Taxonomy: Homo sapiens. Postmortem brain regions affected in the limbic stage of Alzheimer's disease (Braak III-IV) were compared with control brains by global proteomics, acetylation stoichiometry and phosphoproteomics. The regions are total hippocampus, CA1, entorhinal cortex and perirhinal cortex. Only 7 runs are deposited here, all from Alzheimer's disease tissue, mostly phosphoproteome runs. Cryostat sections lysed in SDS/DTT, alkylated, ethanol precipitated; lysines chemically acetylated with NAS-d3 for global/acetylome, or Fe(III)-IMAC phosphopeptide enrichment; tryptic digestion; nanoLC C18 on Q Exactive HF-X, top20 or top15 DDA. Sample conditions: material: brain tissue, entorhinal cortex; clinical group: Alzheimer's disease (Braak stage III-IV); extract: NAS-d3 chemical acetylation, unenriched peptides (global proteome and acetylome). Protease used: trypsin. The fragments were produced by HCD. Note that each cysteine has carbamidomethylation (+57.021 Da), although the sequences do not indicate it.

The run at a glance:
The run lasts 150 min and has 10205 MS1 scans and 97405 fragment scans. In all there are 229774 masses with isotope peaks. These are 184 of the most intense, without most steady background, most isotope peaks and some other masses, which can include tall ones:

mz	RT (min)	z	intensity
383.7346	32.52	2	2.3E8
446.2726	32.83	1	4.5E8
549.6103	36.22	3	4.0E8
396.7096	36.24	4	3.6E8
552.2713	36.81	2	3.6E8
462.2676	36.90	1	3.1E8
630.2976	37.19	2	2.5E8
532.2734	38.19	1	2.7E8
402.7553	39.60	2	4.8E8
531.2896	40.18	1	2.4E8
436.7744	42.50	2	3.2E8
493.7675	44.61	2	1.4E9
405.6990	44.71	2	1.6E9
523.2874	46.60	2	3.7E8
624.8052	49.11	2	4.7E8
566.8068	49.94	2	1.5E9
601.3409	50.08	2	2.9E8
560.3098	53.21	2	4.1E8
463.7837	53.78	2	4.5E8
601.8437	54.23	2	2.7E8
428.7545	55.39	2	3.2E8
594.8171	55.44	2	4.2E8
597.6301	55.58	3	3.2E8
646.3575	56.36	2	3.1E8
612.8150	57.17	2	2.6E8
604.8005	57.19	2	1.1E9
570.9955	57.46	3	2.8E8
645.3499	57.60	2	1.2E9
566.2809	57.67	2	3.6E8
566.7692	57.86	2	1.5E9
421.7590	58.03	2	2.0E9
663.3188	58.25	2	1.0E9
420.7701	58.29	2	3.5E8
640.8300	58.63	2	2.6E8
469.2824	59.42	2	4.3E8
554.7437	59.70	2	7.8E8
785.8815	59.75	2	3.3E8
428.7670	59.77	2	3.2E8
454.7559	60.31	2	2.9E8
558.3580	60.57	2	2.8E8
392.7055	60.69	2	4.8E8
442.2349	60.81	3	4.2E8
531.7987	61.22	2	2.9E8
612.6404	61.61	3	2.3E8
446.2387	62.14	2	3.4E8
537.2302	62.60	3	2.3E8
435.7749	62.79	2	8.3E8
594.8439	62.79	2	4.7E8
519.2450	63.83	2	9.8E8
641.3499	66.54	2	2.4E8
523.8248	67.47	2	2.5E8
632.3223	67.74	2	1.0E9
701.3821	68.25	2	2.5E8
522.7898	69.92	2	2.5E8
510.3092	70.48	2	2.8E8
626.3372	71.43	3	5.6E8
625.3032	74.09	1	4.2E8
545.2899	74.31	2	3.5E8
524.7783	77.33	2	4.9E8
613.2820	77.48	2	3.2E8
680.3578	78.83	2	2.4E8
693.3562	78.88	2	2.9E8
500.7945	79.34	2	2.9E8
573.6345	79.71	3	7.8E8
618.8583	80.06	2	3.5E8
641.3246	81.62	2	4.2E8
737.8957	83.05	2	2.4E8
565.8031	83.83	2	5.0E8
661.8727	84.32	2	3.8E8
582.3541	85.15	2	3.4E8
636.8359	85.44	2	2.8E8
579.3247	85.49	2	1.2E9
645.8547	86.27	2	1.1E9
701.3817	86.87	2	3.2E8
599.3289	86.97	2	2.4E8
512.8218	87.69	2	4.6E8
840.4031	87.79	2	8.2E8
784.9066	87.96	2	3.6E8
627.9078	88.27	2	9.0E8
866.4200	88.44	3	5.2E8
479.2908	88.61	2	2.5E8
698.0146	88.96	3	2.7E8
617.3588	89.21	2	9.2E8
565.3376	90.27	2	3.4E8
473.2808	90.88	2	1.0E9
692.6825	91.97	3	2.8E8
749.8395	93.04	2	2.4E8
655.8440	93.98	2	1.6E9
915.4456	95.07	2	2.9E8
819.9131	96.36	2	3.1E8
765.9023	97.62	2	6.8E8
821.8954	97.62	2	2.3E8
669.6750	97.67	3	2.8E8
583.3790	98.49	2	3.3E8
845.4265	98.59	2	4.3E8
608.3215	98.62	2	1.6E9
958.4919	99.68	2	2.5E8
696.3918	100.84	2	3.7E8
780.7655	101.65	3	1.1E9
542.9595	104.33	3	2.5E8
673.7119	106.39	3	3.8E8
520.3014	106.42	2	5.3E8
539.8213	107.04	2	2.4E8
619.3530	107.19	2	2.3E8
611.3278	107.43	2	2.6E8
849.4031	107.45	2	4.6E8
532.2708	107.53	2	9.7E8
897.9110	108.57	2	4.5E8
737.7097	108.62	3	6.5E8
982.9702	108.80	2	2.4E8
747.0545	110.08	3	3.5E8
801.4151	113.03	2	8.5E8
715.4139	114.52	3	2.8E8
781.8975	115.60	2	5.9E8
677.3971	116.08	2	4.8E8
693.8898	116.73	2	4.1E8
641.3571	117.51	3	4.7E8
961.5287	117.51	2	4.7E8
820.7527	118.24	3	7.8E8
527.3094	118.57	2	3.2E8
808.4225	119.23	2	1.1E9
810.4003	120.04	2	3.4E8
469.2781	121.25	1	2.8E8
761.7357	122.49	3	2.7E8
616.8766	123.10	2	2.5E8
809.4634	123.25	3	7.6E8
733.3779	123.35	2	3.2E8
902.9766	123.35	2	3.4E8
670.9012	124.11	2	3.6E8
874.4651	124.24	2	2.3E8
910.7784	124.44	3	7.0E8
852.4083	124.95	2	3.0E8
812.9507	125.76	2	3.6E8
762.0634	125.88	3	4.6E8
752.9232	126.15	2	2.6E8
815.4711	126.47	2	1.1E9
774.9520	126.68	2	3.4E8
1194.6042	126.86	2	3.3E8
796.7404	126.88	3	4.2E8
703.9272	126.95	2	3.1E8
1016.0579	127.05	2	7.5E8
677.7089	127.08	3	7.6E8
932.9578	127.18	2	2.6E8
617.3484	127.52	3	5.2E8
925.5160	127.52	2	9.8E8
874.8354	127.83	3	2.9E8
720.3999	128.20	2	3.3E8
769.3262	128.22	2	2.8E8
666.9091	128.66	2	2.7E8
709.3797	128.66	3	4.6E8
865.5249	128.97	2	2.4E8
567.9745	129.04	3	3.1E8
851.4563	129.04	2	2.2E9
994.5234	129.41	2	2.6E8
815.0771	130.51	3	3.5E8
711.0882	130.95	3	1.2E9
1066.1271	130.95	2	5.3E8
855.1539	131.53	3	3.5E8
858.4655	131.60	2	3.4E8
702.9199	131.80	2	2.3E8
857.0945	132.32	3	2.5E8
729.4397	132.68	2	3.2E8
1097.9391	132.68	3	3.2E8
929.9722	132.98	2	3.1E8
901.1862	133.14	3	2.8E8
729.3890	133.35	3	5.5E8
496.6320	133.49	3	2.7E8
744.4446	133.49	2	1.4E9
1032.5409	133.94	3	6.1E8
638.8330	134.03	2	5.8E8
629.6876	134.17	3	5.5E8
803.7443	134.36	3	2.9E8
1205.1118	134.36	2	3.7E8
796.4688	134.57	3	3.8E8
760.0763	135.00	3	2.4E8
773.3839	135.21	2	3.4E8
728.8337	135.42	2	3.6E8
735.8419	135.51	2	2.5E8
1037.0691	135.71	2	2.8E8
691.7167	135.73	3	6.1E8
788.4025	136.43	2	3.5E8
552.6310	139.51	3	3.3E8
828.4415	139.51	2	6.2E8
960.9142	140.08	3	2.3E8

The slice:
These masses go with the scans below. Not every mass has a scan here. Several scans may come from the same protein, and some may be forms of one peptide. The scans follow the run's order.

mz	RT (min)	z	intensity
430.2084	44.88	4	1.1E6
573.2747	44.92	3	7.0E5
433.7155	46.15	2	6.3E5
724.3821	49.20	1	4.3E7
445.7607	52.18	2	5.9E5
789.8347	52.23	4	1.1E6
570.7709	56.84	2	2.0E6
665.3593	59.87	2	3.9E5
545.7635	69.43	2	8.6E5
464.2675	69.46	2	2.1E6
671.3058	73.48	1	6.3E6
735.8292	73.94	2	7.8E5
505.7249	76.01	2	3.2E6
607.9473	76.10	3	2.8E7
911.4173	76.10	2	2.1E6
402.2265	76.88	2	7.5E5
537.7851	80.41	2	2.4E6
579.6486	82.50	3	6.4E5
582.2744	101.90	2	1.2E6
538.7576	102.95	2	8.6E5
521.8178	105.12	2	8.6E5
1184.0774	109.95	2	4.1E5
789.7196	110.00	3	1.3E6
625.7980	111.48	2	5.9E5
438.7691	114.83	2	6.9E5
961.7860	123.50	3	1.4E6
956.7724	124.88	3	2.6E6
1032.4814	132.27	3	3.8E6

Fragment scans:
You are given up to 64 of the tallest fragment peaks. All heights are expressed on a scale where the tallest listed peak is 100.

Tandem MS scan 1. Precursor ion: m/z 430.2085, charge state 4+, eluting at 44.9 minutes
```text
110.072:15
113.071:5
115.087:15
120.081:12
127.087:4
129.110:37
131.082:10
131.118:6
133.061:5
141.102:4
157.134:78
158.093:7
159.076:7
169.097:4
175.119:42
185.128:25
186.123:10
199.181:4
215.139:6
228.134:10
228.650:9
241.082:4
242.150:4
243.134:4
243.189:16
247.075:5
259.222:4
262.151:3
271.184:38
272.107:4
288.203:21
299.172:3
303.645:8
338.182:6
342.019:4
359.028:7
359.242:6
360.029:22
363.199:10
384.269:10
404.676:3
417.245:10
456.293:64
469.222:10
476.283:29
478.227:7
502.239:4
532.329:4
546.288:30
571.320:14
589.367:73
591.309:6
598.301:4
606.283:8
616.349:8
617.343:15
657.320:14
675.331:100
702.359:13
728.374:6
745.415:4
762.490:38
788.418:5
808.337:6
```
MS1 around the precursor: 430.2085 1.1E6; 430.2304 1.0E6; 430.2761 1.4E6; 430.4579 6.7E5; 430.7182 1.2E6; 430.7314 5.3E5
First choice: NVQRPESVSDHMYR (90%)
Source protein: 5'-deoxynucleotidase HDDC2 (HDDC2, Q7Z4H3)
Peaks accounted for: 110.07 imm(H) | 158.09 y1-NH3 | 175.12 y1 | 186.12 a2 | 303.65 y4²⁺ | 338.18 y2 | 404.68 y6²⁺ | 469.22 y3 | 502.24 y12³⁺ | 606.28 y4 | 808.34 y6

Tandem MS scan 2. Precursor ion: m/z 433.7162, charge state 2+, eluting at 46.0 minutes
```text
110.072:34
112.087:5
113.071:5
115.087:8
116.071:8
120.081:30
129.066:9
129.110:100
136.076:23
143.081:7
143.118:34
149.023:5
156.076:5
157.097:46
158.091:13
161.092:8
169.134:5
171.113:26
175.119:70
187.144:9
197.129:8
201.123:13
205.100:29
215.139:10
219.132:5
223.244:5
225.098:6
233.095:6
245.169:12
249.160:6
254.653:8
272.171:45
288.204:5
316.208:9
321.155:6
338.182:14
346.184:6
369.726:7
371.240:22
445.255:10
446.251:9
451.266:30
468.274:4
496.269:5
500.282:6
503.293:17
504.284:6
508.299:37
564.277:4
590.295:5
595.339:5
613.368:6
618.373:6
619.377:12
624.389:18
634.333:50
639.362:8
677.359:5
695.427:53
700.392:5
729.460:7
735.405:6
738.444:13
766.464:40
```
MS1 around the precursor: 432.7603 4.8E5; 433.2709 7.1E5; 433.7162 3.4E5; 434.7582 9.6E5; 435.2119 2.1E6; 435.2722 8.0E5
First choice: TMMNTLR (95%)
Source protein: Secernin-1 (SCRN1, Q12765)
Peaks accounted for: 112.09 imm(R-NH3) | 158.09 y1-NH3 | 175.12 y1 | 205.10 a2 | 233.10 b2 | 288.20 y2 | 371.24 y3-H2O | 503.29 y4 | 634.33 y5

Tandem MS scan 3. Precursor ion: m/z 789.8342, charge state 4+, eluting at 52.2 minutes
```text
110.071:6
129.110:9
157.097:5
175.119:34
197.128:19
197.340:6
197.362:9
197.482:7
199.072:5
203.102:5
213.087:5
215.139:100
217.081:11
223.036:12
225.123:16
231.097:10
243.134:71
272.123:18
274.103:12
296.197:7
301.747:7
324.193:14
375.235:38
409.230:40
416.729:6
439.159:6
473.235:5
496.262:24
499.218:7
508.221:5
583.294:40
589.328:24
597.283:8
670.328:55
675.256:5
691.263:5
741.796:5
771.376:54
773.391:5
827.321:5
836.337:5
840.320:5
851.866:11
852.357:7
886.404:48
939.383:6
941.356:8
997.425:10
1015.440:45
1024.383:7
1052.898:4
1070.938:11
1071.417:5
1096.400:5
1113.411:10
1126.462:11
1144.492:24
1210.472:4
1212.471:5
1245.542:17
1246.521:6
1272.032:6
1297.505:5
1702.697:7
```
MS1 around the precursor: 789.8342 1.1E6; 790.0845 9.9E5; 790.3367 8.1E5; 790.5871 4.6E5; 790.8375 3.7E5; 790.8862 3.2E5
First choice: ELVGDTGSQEGDHEPSGSETEEDTSSSPHR (90%)
Source protein: Small integral membrane protein 13 (SMIM13, P0DJ93)
Peaks accounted for: 110.07 imm(H) | 157.10 internal-VG | 175.12 y1 | 199.07 internal-DT-H2O | 203.10 internal-ET-CO | 213.09 internal-ET-H2O | 215.14 a2 | 217.08 internal-DT | 225.12 b2-H2O | 231.10 internal-ET | 243.13 b2 | 272.12 internal-VGD | 274.10 internal-GDT | 324.19 b3-H2O | 409.23 y3 | 439.16 internal-EGDH | 496.26 y4 | 499.22 y9-H2O²⁺ | 508.22 y9²⁺ | 583.29 y5 | 597.28 b6-H2O | 670.33 y6 | 771.38 y7 | 851.87 y16²⁺ | 886.40 y8 | 997.43 y9-H2O | 1015.44 y9 | 1070.94 y20²⁺ | 1126.46 y10-H2O | 1144.49 y10 | 1245.54 y11 | 1702.70 y16

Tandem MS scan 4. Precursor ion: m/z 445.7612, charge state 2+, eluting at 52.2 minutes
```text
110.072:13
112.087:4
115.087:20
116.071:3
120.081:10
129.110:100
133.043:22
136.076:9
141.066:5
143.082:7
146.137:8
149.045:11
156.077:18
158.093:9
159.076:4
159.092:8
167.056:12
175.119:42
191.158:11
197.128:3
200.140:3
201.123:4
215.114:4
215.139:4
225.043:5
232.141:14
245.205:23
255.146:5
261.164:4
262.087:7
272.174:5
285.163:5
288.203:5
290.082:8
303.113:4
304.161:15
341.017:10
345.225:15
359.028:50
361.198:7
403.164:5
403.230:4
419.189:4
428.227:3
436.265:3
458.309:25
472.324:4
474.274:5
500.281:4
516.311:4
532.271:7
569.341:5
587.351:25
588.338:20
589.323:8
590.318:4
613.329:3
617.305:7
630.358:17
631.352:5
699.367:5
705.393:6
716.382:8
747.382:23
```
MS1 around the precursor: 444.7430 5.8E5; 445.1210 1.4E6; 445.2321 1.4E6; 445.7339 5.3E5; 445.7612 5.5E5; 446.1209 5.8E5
First choice: FLNVIER (98%)
Source protein: Lysine-specific demethylase 4B (KDM4B, O94953)
Peaks accounted for: 112.09 imm(R-NH3) | 120.08 imm(F) | 158.09 y1-NH3 | 175.12 y1 | 261.16 b2 | 304.16 y2 | 474.27 b4 | 516.31 y4 | 569.34 b5-H2O | 587.35 b5 | 613.33 y5-NH3 | 630.36 y5 | 699.37 b6-NH3

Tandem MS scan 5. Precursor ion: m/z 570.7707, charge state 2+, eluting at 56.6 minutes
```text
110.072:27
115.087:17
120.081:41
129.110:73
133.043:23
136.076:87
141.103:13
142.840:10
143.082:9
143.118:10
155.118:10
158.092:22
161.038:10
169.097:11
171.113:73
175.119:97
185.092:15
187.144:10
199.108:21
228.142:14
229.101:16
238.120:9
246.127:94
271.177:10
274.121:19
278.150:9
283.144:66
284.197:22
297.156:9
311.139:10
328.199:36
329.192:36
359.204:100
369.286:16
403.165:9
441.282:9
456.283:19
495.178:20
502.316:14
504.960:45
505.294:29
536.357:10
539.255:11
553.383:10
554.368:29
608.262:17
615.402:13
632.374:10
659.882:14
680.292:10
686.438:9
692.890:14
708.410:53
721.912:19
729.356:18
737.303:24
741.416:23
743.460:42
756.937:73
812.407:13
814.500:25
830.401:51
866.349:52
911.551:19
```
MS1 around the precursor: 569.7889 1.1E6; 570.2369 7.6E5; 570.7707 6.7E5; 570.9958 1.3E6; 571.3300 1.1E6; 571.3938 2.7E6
First choice: YFTGTPDPSR (55%); or something else (45%)
Source protein: Secernin-1 (SCRN1, Q12765), if the peptide is right
Peaks accounted for: 120.08 imm(F) | 136.08 imm(Y) | 158.09 y1-NH3 | 175.12 y1 | 283.14 a2 | 311.14 b2 | 359.20 y3 | 729.36 y7 | 830.40 y8

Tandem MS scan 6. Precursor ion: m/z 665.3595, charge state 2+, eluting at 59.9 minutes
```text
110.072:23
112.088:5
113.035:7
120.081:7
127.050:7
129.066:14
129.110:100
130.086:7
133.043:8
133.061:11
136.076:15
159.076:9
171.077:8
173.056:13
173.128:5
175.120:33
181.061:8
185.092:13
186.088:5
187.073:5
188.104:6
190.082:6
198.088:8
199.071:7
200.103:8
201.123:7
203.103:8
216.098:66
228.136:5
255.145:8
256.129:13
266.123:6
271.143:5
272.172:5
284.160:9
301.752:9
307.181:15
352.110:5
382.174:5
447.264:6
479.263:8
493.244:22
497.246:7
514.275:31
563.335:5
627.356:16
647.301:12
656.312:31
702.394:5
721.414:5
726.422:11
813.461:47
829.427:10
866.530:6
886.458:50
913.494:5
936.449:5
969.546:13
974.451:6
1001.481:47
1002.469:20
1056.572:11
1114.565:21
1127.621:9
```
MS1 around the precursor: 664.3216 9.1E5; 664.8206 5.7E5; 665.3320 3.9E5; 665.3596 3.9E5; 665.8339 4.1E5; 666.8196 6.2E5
First choice: TTASGVSVLPQNR (99%)
Source protein: Secernin-1 (SCRN1, Q12765)
Peaks accounted for: 112.09 imm(R-NH3) | 175.12 y1 | 185.09 b2-H2O | 198.09 internal-ASG-H2O | 203.10 b2 | 216.10 internal-ASG | 256.13 b3-H2O | 497.25 y4-NH3 | 514.28 y4 | 627.36 y5 | 726.42 y6 | 813.46 y7 | 913.49 b10 | 969.55 y9 | 1056.57 y10 | 1127.62 y11

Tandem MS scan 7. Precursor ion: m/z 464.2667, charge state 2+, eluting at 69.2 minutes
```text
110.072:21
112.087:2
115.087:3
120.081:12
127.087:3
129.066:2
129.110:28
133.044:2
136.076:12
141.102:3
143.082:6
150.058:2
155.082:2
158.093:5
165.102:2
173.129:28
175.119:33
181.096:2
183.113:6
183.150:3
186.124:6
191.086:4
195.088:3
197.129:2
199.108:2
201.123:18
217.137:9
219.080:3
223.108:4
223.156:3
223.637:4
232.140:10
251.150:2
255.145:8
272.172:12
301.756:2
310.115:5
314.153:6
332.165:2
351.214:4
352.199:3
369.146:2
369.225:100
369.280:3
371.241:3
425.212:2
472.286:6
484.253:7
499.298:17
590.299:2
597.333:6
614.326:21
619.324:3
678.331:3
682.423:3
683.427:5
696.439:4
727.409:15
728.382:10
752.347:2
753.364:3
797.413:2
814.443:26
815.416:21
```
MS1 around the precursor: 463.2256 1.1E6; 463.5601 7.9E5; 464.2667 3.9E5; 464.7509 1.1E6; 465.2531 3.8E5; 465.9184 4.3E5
First choice: ISIDQVPR (99%)
Source protein: Secernin-1 (SCRN1, Q12765)
Peaks accounted for: 112.09 imm(R-NH3) | 158.09 y1-NH3 | 173.13 a2 | 175.12 y1 | 183.11 b2-H2O | 201.12 b2 | 255.15 y2-NH3 | 272.17 y2 | 371.24 y3 | 499.30 y4 | 614.33 y5 | 727.41 y6 | 797.41 y7-NH3 | 814.44 y7

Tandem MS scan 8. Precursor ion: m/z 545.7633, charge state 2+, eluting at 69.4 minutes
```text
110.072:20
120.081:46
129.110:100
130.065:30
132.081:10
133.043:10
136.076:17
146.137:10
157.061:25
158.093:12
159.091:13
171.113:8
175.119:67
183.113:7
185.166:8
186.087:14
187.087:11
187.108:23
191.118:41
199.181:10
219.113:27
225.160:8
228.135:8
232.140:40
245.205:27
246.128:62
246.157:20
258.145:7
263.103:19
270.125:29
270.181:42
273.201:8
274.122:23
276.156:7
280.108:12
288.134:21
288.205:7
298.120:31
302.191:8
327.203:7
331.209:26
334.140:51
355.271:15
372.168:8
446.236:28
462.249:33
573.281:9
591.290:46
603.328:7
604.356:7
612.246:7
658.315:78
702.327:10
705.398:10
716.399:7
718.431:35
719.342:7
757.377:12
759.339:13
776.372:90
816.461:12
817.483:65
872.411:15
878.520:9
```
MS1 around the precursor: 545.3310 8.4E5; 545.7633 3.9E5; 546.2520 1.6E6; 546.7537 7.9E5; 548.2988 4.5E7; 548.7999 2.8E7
First choice: AFDVPDAEAR (99%)
Source protein: Chloride channel CLIC-like protein 1 (CLCC1, Q96S66)
Peaks accounted for: 120.08 imm(F) | 158.09 y1-NH3 | 175.12 y1 | 191.12 a2 | 219.11 b2 | 246.16 y2 | 334.14 b3 | 446.24 y4 | 658.32 y6 | 872.41 y8

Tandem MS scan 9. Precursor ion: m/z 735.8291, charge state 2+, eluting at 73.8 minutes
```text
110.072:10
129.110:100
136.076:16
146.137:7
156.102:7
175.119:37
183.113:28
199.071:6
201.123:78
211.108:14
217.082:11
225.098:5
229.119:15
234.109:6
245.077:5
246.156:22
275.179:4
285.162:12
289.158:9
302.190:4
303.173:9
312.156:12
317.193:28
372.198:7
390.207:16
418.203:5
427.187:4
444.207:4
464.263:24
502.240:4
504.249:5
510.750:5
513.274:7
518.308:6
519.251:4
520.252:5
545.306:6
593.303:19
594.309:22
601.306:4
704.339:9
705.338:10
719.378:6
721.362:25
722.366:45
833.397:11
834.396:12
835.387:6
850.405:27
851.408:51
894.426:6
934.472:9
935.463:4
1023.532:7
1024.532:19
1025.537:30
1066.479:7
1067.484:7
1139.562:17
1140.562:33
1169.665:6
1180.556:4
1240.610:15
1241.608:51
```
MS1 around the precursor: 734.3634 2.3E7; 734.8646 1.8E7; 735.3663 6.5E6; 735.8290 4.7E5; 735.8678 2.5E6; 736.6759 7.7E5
First choice: EDYESQSNPVFR (55%); or something else (45%)
Source protein: Chloride channel CLIC-like protein 1 (CLCC1, Q96S66), if the peptide is right
Peaks accounted for: 136.08 imm(Y) | 175.12 y1 | 217.08 a2 | 245.08 b2 | 518.31 y4 | 719.38 y6 | 934.47 y8

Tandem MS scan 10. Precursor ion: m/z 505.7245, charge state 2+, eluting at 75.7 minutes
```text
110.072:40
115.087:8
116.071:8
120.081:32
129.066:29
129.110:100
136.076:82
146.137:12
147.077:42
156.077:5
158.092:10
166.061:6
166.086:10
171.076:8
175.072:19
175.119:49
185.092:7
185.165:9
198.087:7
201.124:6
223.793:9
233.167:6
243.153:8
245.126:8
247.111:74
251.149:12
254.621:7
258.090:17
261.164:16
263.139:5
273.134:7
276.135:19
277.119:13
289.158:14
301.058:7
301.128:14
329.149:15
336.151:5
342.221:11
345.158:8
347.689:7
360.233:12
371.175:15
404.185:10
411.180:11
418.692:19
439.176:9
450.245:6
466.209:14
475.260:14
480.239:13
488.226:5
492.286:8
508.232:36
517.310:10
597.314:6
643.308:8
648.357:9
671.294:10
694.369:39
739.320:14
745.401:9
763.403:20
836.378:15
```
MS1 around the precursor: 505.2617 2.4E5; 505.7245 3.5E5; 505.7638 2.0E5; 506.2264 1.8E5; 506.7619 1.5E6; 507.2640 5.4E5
First choice: SSPCIHYF (60%); or something else (40%)
Source protein: Secernin-1 (SCRN1, Q12765), if the peptide is right
Peaks accounted for: 110.07 imm(H) | 120.08 imm(F) | 136.08 imm(Y) | 147.08 a2 | 166.09 y1 | 175.07 b2 | 329.15 y2 | 371.18 internal-PCI | 411.18 internal-CIH | 418.69 y6²⁺ | 466.21 y3 | 508.23 internal-PCIH | 671.29 internal-PCIHY | 739.32 y5 | 836.38 y6

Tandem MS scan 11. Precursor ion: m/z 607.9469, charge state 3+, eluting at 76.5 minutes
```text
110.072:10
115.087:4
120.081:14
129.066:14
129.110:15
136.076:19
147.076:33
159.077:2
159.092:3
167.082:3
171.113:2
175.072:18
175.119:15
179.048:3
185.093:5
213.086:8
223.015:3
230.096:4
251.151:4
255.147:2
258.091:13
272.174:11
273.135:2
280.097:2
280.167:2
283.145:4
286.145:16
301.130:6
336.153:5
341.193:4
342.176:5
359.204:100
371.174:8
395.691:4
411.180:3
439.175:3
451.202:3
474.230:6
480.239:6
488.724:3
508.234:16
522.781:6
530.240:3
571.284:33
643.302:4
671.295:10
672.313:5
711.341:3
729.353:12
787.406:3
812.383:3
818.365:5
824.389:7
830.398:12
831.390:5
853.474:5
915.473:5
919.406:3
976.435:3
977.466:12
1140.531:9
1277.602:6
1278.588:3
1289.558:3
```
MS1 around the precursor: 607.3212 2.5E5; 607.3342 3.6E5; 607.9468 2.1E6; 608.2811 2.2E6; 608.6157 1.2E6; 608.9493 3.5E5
First choice: SSPCIHYFTGTPDPSR (99%)
Source protein: Secernin-1 (SCRN1, Q12765)
Peaks accounted for: 110.07 imm(H) | 120.08 imm(F) | 136.08 imm(Y) | 147.08 a2 | 159.08 internal-TG | 167.08 internal-SP-H2O | 175.07 b2 | 175.12 y1 | 185.09 internal-SP | 213.09 internal-PD | 230.10 internal-PC-CO | 251.15 internal-IH | 258.09 internal-PC | 273.14 internal-HY-CO | 286.15 y5²⁺ | 301.13 internal-HY | 341.19 y3-H2O | 342.18 y3-NH3 | 359.20 y3 | 371.17 internal-PCI | 411.18 internal-CIH | 474.23 y4 | 508.23 internal-PCIH | 571.28 y5 | 671.30 internal-PCIHY | 711.34 y7-H2O | 729.35 y7 | 812.38 y8-H2O | 818.37 internal-PCIHYF | 824.39 y14²⁺ | 830.40 y8 | 977.47 y9 | 1140.53 y10 | 1277.60 y11

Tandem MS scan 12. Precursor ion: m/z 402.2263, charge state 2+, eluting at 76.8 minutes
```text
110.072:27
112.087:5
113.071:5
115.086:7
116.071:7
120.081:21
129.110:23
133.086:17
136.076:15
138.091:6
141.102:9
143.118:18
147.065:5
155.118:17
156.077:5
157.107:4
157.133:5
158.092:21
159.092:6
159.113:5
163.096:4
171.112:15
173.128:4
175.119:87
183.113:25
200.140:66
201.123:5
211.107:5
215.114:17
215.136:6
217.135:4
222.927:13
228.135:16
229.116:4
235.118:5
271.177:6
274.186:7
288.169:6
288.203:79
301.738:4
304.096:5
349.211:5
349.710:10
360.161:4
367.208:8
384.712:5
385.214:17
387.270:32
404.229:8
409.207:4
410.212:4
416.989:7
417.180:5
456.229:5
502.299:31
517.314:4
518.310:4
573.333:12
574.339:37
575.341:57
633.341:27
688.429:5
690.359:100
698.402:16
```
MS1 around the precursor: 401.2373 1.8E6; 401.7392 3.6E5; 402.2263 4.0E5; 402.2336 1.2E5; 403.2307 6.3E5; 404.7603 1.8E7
First choice: LGMDLVR (99%)
Source protein: Secernin-1 (SCRN1, Q12765) (or a close relative)
Peaks accounted for: 112.09 imm(R-NH3) | 143.12 a2 | 157.11 y1-H2O | 158.09 y1-NH3 | 171.11 b2 | 175.12 y1 | 274.19 y2 | 304.10 internal-GMD | 360.16 internal-MDL | 387.27 y3 | 417.18 b4 | 502.30 y4 | 633.34 y5 | 690.36 y6

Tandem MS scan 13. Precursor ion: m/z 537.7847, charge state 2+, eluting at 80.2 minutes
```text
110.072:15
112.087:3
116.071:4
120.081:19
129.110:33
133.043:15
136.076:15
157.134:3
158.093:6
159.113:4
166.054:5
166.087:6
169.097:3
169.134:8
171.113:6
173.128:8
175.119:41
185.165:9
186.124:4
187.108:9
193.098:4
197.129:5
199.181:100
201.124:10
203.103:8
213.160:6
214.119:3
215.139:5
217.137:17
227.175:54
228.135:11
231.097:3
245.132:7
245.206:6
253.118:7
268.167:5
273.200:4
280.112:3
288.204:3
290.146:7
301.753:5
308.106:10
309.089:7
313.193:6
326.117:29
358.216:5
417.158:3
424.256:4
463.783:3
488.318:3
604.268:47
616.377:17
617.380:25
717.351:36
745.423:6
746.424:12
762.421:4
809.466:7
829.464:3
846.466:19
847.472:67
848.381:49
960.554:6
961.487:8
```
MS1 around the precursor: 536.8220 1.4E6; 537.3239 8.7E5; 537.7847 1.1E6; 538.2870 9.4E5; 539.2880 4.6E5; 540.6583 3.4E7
First choice: LLMLGQEDR (99%)
Source protein: Acylamino-acid-releasing enzyme (APEH, P13798)
Peaks accounted for: 112.09 imm(R-NH3) | 158.09 y1-NH3 | 171.11 internal-LG | 175.12 y1 | 199.18 a2 | 217.14 internal-LM-CO | 227.18 b2 | 245.13 internal-LM | 290.15 y2 | 358.22 b3 | 604.27 y5 | 717.35 y6

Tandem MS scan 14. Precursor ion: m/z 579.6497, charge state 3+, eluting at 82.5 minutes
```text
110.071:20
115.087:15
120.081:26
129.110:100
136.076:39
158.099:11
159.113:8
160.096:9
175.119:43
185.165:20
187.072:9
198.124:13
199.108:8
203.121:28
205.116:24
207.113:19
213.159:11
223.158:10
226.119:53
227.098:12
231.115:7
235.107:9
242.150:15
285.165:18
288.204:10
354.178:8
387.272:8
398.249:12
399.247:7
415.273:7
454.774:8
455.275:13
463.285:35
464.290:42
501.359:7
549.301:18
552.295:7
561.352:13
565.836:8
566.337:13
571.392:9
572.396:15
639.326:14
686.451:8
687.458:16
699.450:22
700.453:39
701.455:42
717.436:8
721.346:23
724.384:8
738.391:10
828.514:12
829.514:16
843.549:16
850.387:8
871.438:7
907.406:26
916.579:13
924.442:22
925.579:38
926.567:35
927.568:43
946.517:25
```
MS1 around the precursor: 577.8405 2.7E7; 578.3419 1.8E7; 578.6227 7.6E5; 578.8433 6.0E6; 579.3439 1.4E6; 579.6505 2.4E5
First choice: unknown

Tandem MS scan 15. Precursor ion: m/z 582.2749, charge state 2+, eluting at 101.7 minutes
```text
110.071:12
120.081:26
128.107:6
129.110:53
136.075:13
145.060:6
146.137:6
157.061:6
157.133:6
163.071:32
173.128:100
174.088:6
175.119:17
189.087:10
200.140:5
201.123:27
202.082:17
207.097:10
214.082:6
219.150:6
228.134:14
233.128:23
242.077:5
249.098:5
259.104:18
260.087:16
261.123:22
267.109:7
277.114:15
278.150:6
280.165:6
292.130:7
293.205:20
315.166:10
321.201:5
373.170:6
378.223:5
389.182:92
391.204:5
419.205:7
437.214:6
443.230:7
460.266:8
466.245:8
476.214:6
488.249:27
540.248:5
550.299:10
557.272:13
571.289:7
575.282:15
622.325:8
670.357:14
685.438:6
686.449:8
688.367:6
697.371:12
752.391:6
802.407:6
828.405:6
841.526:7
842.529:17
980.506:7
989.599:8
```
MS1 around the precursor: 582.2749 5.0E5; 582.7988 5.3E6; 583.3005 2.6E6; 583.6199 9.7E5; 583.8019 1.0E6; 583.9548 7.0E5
First choice: EHGLIFMETS (85%); or something else (15%)
Source protein: Ras-related protein Rab-2A (RAB2A, P61019) (or a close relative)
Peaks accounted for: 110.07 imm(H) | 120.08 imm(F) | 189.09 y2-H2O | 207.10 y2 | 249.10 b2-H2O | 267.11 b2 | 419.21 b4-H2O | 437.21 b4 | 550.30 b5 | 697.37 b6 | 828.41 b7

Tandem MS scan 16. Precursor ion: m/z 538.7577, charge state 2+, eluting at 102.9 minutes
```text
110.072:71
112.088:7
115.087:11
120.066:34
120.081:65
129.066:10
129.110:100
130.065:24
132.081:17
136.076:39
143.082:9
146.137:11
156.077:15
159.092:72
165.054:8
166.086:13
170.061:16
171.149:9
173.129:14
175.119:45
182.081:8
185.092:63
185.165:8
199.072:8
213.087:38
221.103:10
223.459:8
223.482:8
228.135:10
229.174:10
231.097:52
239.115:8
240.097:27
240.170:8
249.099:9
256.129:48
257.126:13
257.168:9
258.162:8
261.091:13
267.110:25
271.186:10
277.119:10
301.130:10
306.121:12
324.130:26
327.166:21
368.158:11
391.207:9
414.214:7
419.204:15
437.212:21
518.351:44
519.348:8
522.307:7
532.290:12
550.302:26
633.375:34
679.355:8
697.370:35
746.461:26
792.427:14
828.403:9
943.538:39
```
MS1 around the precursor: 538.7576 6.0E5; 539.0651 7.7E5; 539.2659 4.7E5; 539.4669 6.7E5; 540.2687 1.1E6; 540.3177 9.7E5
Compared with scan 15, this peptide measures about 87.03 Da lighter. Recurring here: that scan's b2, b4, b5, b6 and b7. Shifted by that mass: scan 15's y2 to 120.07 (y1 here).
First choice: EHGLIFMET (99%)
Source protein: Ras-related protein Rab-2A (RAB2A, P61019) (or a close relative)
Peaks accounted for: 110.07 imm(H) | 120.07 y1 | 120.08 imm(F) | 231.10 y2-H2O | 239.12 a2 | 249.10 b2-H2O | 267.11 b2 | 306.12 b3-H2O | 324.13 b3 | 419.20 b4-H2O | 437.21 b4 | 522.31 a5 | 532.29 b5-H2O | 550.30 b5 | 679.36 b6-H2O | 697.37 b6 | 828.40 b7

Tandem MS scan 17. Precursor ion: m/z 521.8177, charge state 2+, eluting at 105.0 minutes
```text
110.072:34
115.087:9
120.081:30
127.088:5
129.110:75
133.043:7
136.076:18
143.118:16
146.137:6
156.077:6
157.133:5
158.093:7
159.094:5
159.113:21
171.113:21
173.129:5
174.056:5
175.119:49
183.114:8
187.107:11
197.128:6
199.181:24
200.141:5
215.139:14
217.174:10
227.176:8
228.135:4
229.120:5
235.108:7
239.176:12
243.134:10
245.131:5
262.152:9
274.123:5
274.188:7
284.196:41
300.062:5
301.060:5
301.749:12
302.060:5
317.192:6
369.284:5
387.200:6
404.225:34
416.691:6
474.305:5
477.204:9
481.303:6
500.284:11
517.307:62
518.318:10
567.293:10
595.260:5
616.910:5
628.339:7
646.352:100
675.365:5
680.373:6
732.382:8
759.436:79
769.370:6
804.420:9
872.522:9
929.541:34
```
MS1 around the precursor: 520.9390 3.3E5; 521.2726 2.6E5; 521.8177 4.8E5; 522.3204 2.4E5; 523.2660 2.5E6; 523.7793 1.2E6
First choice: LGLLELSAAR (99%)
Source protein: ATP-dependent 6-phosphofructokinase, platelet type (PFKP, Q01813)
Peaks accounted for: 143.12 a2 | 158.09 y1-NH3 | 171.11 b2 | 175.12 y1 | 199.18 internal-LL-CO | 215.14 internal-LE-CO | 227.18 internal-LL | 243.13 internal-LE | 284.20 b3 | 317.19 y3 | 387.20 y4-NH3 | 404.23 y4 | 500.28 y5-NH3 | 517.31 y5 | 628.34 y6-H2O | 646.35 y6 | 759.44 y7 | 872.52 y8 | 929.54 y9

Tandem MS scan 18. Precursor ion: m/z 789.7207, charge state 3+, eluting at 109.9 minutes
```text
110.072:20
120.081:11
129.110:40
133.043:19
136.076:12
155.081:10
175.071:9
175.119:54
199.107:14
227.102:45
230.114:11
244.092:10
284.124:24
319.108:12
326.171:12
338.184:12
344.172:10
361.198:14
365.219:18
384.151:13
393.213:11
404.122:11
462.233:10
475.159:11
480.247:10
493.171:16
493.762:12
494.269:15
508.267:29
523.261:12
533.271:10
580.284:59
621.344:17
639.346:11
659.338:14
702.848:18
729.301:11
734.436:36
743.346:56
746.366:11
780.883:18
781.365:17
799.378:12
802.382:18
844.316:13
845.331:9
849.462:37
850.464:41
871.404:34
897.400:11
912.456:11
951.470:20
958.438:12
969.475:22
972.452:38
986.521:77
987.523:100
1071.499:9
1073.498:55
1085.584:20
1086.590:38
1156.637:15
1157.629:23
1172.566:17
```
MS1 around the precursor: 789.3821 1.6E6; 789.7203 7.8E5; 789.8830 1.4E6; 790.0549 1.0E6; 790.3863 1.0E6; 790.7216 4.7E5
First choice: QPALSAACLGPEVTTQYGGQYR (99%)
Source protein: Acylamino-acid-releasing enzyme (APEH, P13798)
Peaks accounted for: 133.04 imm(C(cam)) | 136.08 imm(Y) | 175.12 y1 | 230.11 internal-SAA | 284.12 internal-GPE | 326.17 internal-PEV | 338.18 y2 | 393.21 b4-NH3 | 480.25 b5-NH3 | 523.26 y4 | 580.28 y5 | 639.35 b7 | 743.35 y6 | 781.37 b8-H2O | 799.38 b8 | 871.40 y7 | 912.46 b9 | 951.47 b10-H2O | 969.48 b10 | 972.45 y8 | 1073.50 y9 | 1172.57 y10

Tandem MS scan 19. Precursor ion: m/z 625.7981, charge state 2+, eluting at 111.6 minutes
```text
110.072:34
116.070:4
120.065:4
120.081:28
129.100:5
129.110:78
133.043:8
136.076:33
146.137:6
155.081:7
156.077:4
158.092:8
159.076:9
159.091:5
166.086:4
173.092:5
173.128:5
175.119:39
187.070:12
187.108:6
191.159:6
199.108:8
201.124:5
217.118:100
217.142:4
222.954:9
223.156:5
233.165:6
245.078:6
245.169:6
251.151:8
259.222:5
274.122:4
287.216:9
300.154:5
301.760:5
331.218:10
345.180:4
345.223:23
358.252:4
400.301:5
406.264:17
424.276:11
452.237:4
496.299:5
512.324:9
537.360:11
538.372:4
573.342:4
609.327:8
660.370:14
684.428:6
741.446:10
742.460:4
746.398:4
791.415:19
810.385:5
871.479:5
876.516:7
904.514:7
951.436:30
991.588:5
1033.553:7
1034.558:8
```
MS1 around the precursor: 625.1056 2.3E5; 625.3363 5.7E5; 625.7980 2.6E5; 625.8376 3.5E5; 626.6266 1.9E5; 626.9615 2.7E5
First choice: DAICMSLDGLR (99%)
Source protein: Brefeldin A-inhibited guanine nucleotide-exchange protein 3 (ARFGEF3, Q5TH69)
Peaks accounted for: 133.04 imm(C(cam)) | 158.09 y1-NH3 | 159.08 a2 | 175.12 y1 | 187.07 b2 | 300.15 b3 | 345.22 y3 | 573.34 y5 | 660.37 y6 | 791.42 y7 | 951.44 y8

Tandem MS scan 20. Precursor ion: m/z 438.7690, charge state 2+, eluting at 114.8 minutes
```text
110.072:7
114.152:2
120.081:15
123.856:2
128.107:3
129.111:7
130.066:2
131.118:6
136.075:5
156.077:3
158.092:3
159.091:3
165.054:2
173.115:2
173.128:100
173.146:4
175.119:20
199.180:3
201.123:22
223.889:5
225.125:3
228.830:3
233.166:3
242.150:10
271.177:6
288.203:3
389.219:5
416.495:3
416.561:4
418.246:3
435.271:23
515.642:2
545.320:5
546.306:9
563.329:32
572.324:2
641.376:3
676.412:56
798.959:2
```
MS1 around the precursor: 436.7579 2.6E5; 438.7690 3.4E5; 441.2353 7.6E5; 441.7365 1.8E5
First choice: SLLQFLR (90%)
Source protein: 5'-deoxynucleotidase HDDC2 (HDDC2, Q7Z4H3)
Peaks accounted for: 120.08 imm(F) | 158.09 y1-NH3 | 173.13 a2 | 175.12 y1 | 201.12 b2 | 242.15 internal-LQ | 271.18 y2-NH3 | 288.20 y2 | 389.22 internal-LQF | 418.25 y3-NH3 | 435.27 y3 | 545.32 y4-H2O | 546.31 y4-NH3 | 563.33 y4 | 676.41 y5

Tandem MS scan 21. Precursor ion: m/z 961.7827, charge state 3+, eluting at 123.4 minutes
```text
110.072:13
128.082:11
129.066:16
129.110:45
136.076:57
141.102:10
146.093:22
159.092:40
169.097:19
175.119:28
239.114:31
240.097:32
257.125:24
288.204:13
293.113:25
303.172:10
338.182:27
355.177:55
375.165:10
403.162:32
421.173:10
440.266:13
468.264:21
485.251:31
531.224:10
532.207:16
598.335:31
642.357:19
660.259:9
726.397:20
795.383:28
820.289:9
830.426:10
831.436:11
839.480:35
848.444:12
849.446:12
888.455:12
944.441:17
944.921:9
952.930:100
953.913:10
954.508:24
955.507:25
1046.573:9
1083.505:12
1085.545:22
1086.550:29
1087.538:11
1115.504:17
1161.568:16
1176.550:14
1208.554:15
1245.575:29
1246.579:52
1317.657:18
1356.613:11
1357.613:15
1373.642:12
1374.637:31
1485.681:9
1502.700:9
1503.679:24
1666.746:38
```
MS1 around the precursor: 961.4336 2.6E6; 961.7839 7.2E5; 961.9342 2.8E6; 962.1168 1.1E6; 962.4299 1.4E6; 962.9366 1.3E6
First choice: PAWLWGAEM[Oxidation]GANEHGVCIANEAINTR (85%); or something else (15%)
Source protein: Secernin-1 (SCRN1, Q12765)
Peaks accounted for: 110.07 imm(H) | 141.10 a2 | 159.09 imm(W) | 169.10 b2 | 175.12 y1 | 355.18 b3 | 440.27 a4 | 468.26 b4 | 888.46 y8 | 1115.50 b10 | 1161.57 y10 | 1176.55 y22-CH4SO²⁺ | 1208.55 y22²⁺ | 1317.66 y12

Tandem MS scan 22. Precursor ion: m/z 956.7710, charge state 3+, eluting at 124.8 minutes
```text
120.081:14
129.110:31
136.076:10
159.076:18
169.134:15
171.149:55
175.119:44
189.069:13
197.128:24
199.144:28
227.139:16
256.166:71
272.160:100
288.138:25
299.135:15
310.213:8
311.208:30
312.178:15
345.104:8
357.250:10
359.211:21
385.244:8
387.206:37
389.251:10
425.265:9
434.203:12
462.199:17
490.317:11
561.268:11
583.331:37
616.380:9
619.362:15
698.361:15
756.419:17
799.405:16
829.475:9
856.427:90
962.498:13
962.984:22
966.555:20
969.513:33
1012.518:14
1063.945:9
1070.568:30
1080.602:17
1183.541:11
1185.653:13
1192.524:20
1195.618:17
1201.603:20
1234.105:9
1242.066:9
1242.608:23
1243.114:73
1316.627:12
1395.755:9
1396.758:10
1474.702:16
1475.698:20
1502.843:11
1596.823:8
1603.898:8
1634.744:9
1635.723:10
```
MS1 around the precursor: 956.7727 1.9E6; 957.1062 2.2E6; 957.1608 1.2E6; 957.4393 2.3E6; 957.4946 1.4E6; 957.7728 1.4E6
First choice: VVGMVGSIDNDFCGTDMTIGTDSALHR (99%)
Source protein: ATP-dependent 6-phosphofructokinase, platelet type (PFKP, Q01813)
Peaks accounted for: 120.08 imm(F) | 159.08 internal-GT | 171.15 a2 | 175.12 y1 | 189.07 internal-GM | 199.14 b2 | 256.17 b3 | 272.16 internal-TIG | 288.14 internal-VGM | 312.18 y2 | 345.10 internal-DND | 359.21 a4 | 387.21 b4 | 425.27 y3 | 583.33 y5 | 698.36 y6 | 799.41 y7 | 856.43 y8 | 969.51 y9 | 1070.57 y10 | 1201.60 y11 | 1316.63 y12 | 1474.70 y14 | 1475.70 y14 13C

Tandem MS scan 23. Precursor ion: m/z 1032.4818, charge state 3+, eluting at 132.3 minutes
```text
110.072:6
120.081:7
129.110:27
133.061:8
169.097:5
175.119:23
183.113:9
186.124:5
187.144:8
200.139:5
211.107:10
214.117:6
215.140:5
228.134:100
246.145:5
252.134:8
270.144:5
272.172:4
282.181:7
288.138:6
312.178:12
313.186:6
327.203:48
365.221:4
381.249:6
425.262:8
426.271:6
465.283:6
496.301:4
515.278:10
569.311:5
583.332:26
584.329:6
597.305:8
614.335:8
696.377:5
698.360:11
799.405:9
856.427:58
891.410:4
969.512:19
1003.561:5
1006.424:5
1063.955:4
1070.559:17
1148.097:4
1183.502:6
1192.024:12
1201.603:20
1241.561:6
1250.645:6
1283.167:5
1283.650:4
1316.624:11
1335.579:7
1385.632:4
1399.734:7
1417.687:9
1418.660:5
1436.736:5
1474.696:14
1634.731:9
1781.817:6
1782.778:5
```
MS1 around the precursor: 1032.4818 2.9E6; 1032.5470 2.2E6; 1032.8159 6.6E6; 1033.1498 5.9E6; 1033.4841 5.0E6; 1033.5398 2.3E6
Relative to scan 22, the neutral mass is about 227.13 Da heavier. Recurring here: scan 22's y6, y7, y8, y9, y10, y11, y12 and y14. Shifted by that mass: scan 22's b2 to 426.27 (b4 here), b4 to 614.34 (b6 here).
First choice: LNVVGMVGSIDNDFCGTDMTIGTDSALHR (99%)
Source protein: ATP-dependent 6-phosphofructokinase, platelet type (PFKP, Q01813)
Peaks accounted for: 110.07 imm(H) | 120.08 imm(F) | 175.12 y1 | 186.12 internal-NV-CO | 187.14 internal-TI-CO | 200.14 a2 | 211.11 b2-NH3 | 214.12 internal-NV | 215.14 internal-TI | 228.13 b2 | 288.14 internal-VGM | 312.18 y2 | 313.19 internal-NVV | 327.20 b3 | 425.26 y3 | 426.27 b4 | 465.28 b5-H2O | 496.30 y4 | 583.33 y5 | 597.31 b6-NH3 | 614.34 b6 | 696.38 b7-NH3 | 698.36 y6 | 799.41 y7 | 856.43 y8 | 891.41 y16²⁺ | 969.51 y9 | 1070.56 y10 | 1183.50 y22-NH3²⁺ | 1192.02 y22²⁺ | 1201.60 y11 | 1241.56 y23²⁺ | 1316.62 y12 | 1335.58 y25²⁺ | 1417.69 y13 | 1474.70 y14 | 1634.73 y15

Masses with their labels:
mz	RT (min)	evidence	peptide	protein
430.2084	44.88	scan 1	NVQRPESVSDHMYR	HDDC2
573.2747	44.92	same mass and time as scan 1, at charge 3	NVQRPESVSDHMYR	HDDC2
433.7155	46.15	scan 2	TMMNTLR	SCRN1
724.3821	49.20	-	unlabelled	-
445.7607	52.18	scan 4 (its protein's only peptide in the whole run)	FLNVIER	KDM4B (rests on one peptide)
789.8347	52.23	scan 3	ELVGDTGSQEGDHEPSGSETEEDTSSSPHR	SMIM13
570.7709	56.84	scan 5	YFTGTPDPSR (uncertain)	SCRN1, if the peptide is right
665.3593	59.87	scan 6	TTASGVSVLPQNR	SCRN1
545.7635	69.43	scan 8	AFDVPDAEAR	CLCC1
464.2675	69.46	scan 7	ISIDQVPR	SCRN1
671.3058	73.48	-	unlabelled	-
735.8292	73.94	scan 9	EDYESQSNPVFR (uncertain)	CLCC1, if the peptide is right
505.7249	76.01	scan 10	SSPCIHYF (uncertain)	SCRN1, if the peptide is right
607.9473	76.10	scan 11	SSPCIHYFTGTPDPSR	SCRN1
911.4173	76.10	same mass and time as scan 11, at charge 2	SSPCIHYFTGTPDPSR	SCRN1
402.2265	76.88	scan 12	LGMDLVR	SCRN1 (or a close relative)
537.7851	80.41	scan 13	LLMLGQEDR	APEH
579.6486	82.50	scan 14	unlabelled	-
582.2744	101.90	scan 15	EHGLIFMETS	RAB2A (or a close relative)
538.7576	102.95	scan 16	EHGLIFMET	RAB2A (or a close relative)
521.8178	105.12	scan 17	LGLLELSAAR	PFKP
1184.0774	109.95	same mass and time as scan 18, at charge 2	QPALSAACLGPEVTTQYGGQYR	APEH
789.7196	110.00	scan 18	QPALSAACLGPEVTTQYGGQYR	APEH
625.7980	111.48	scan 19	DAICMSLDGLR	ARFGEF3
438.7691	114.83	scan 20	SLLQFLR	HDDC2
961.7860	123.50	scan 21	PAWLWGAEM[Oxidation]GANEHGVCIANEAINTR	SCRN1
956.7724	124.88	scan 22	VVGMVGSIDNDFCGTDMTIGTDSALHR	PFKP
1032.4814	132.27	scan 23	LNVVGMVGSIDNDFCGTDMTIGTDSALHR	PFKP

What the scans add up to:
- Scans 1 and 20: 2 peptides of 5'-deoxynucleotidase HDDC2 (HDDC2, Q7Z4H3). These scans cover residues 16-22 and 39-52 of its 204 residues.
- Scans 2, 6, 7, 11, 12 and 21: 6 peptides of Secernin-1 (SCRN1, Q12765). These scans cover residues 57-64, 73-98, 108-114, 253-259 and 274-302 of its 414 residues. 1 of the peptides could also come from a close relative. Scans 5 and 10 may belong here too.
- Scans 13 and 18: 2 peptides of Acylamino-acid-releasing enzyme (APEH, P13798). These scans cover residues 23-44 and 668-676 of its 732 residues.
- Scans 15 and 16: 2 peptides of Ras-related protein Rab-2A (RAB2A, P61019). These scans cover residues 140-149 of its 212 residues. Each could also come from a close relative.
- Scans 17, 22 and 23: 3 peptides of ATP-dependent 6-phosphofructokinase, platelet type (PFKP, Q01813). These scans cover residues 165-193 and 513-522 of its 784 residues.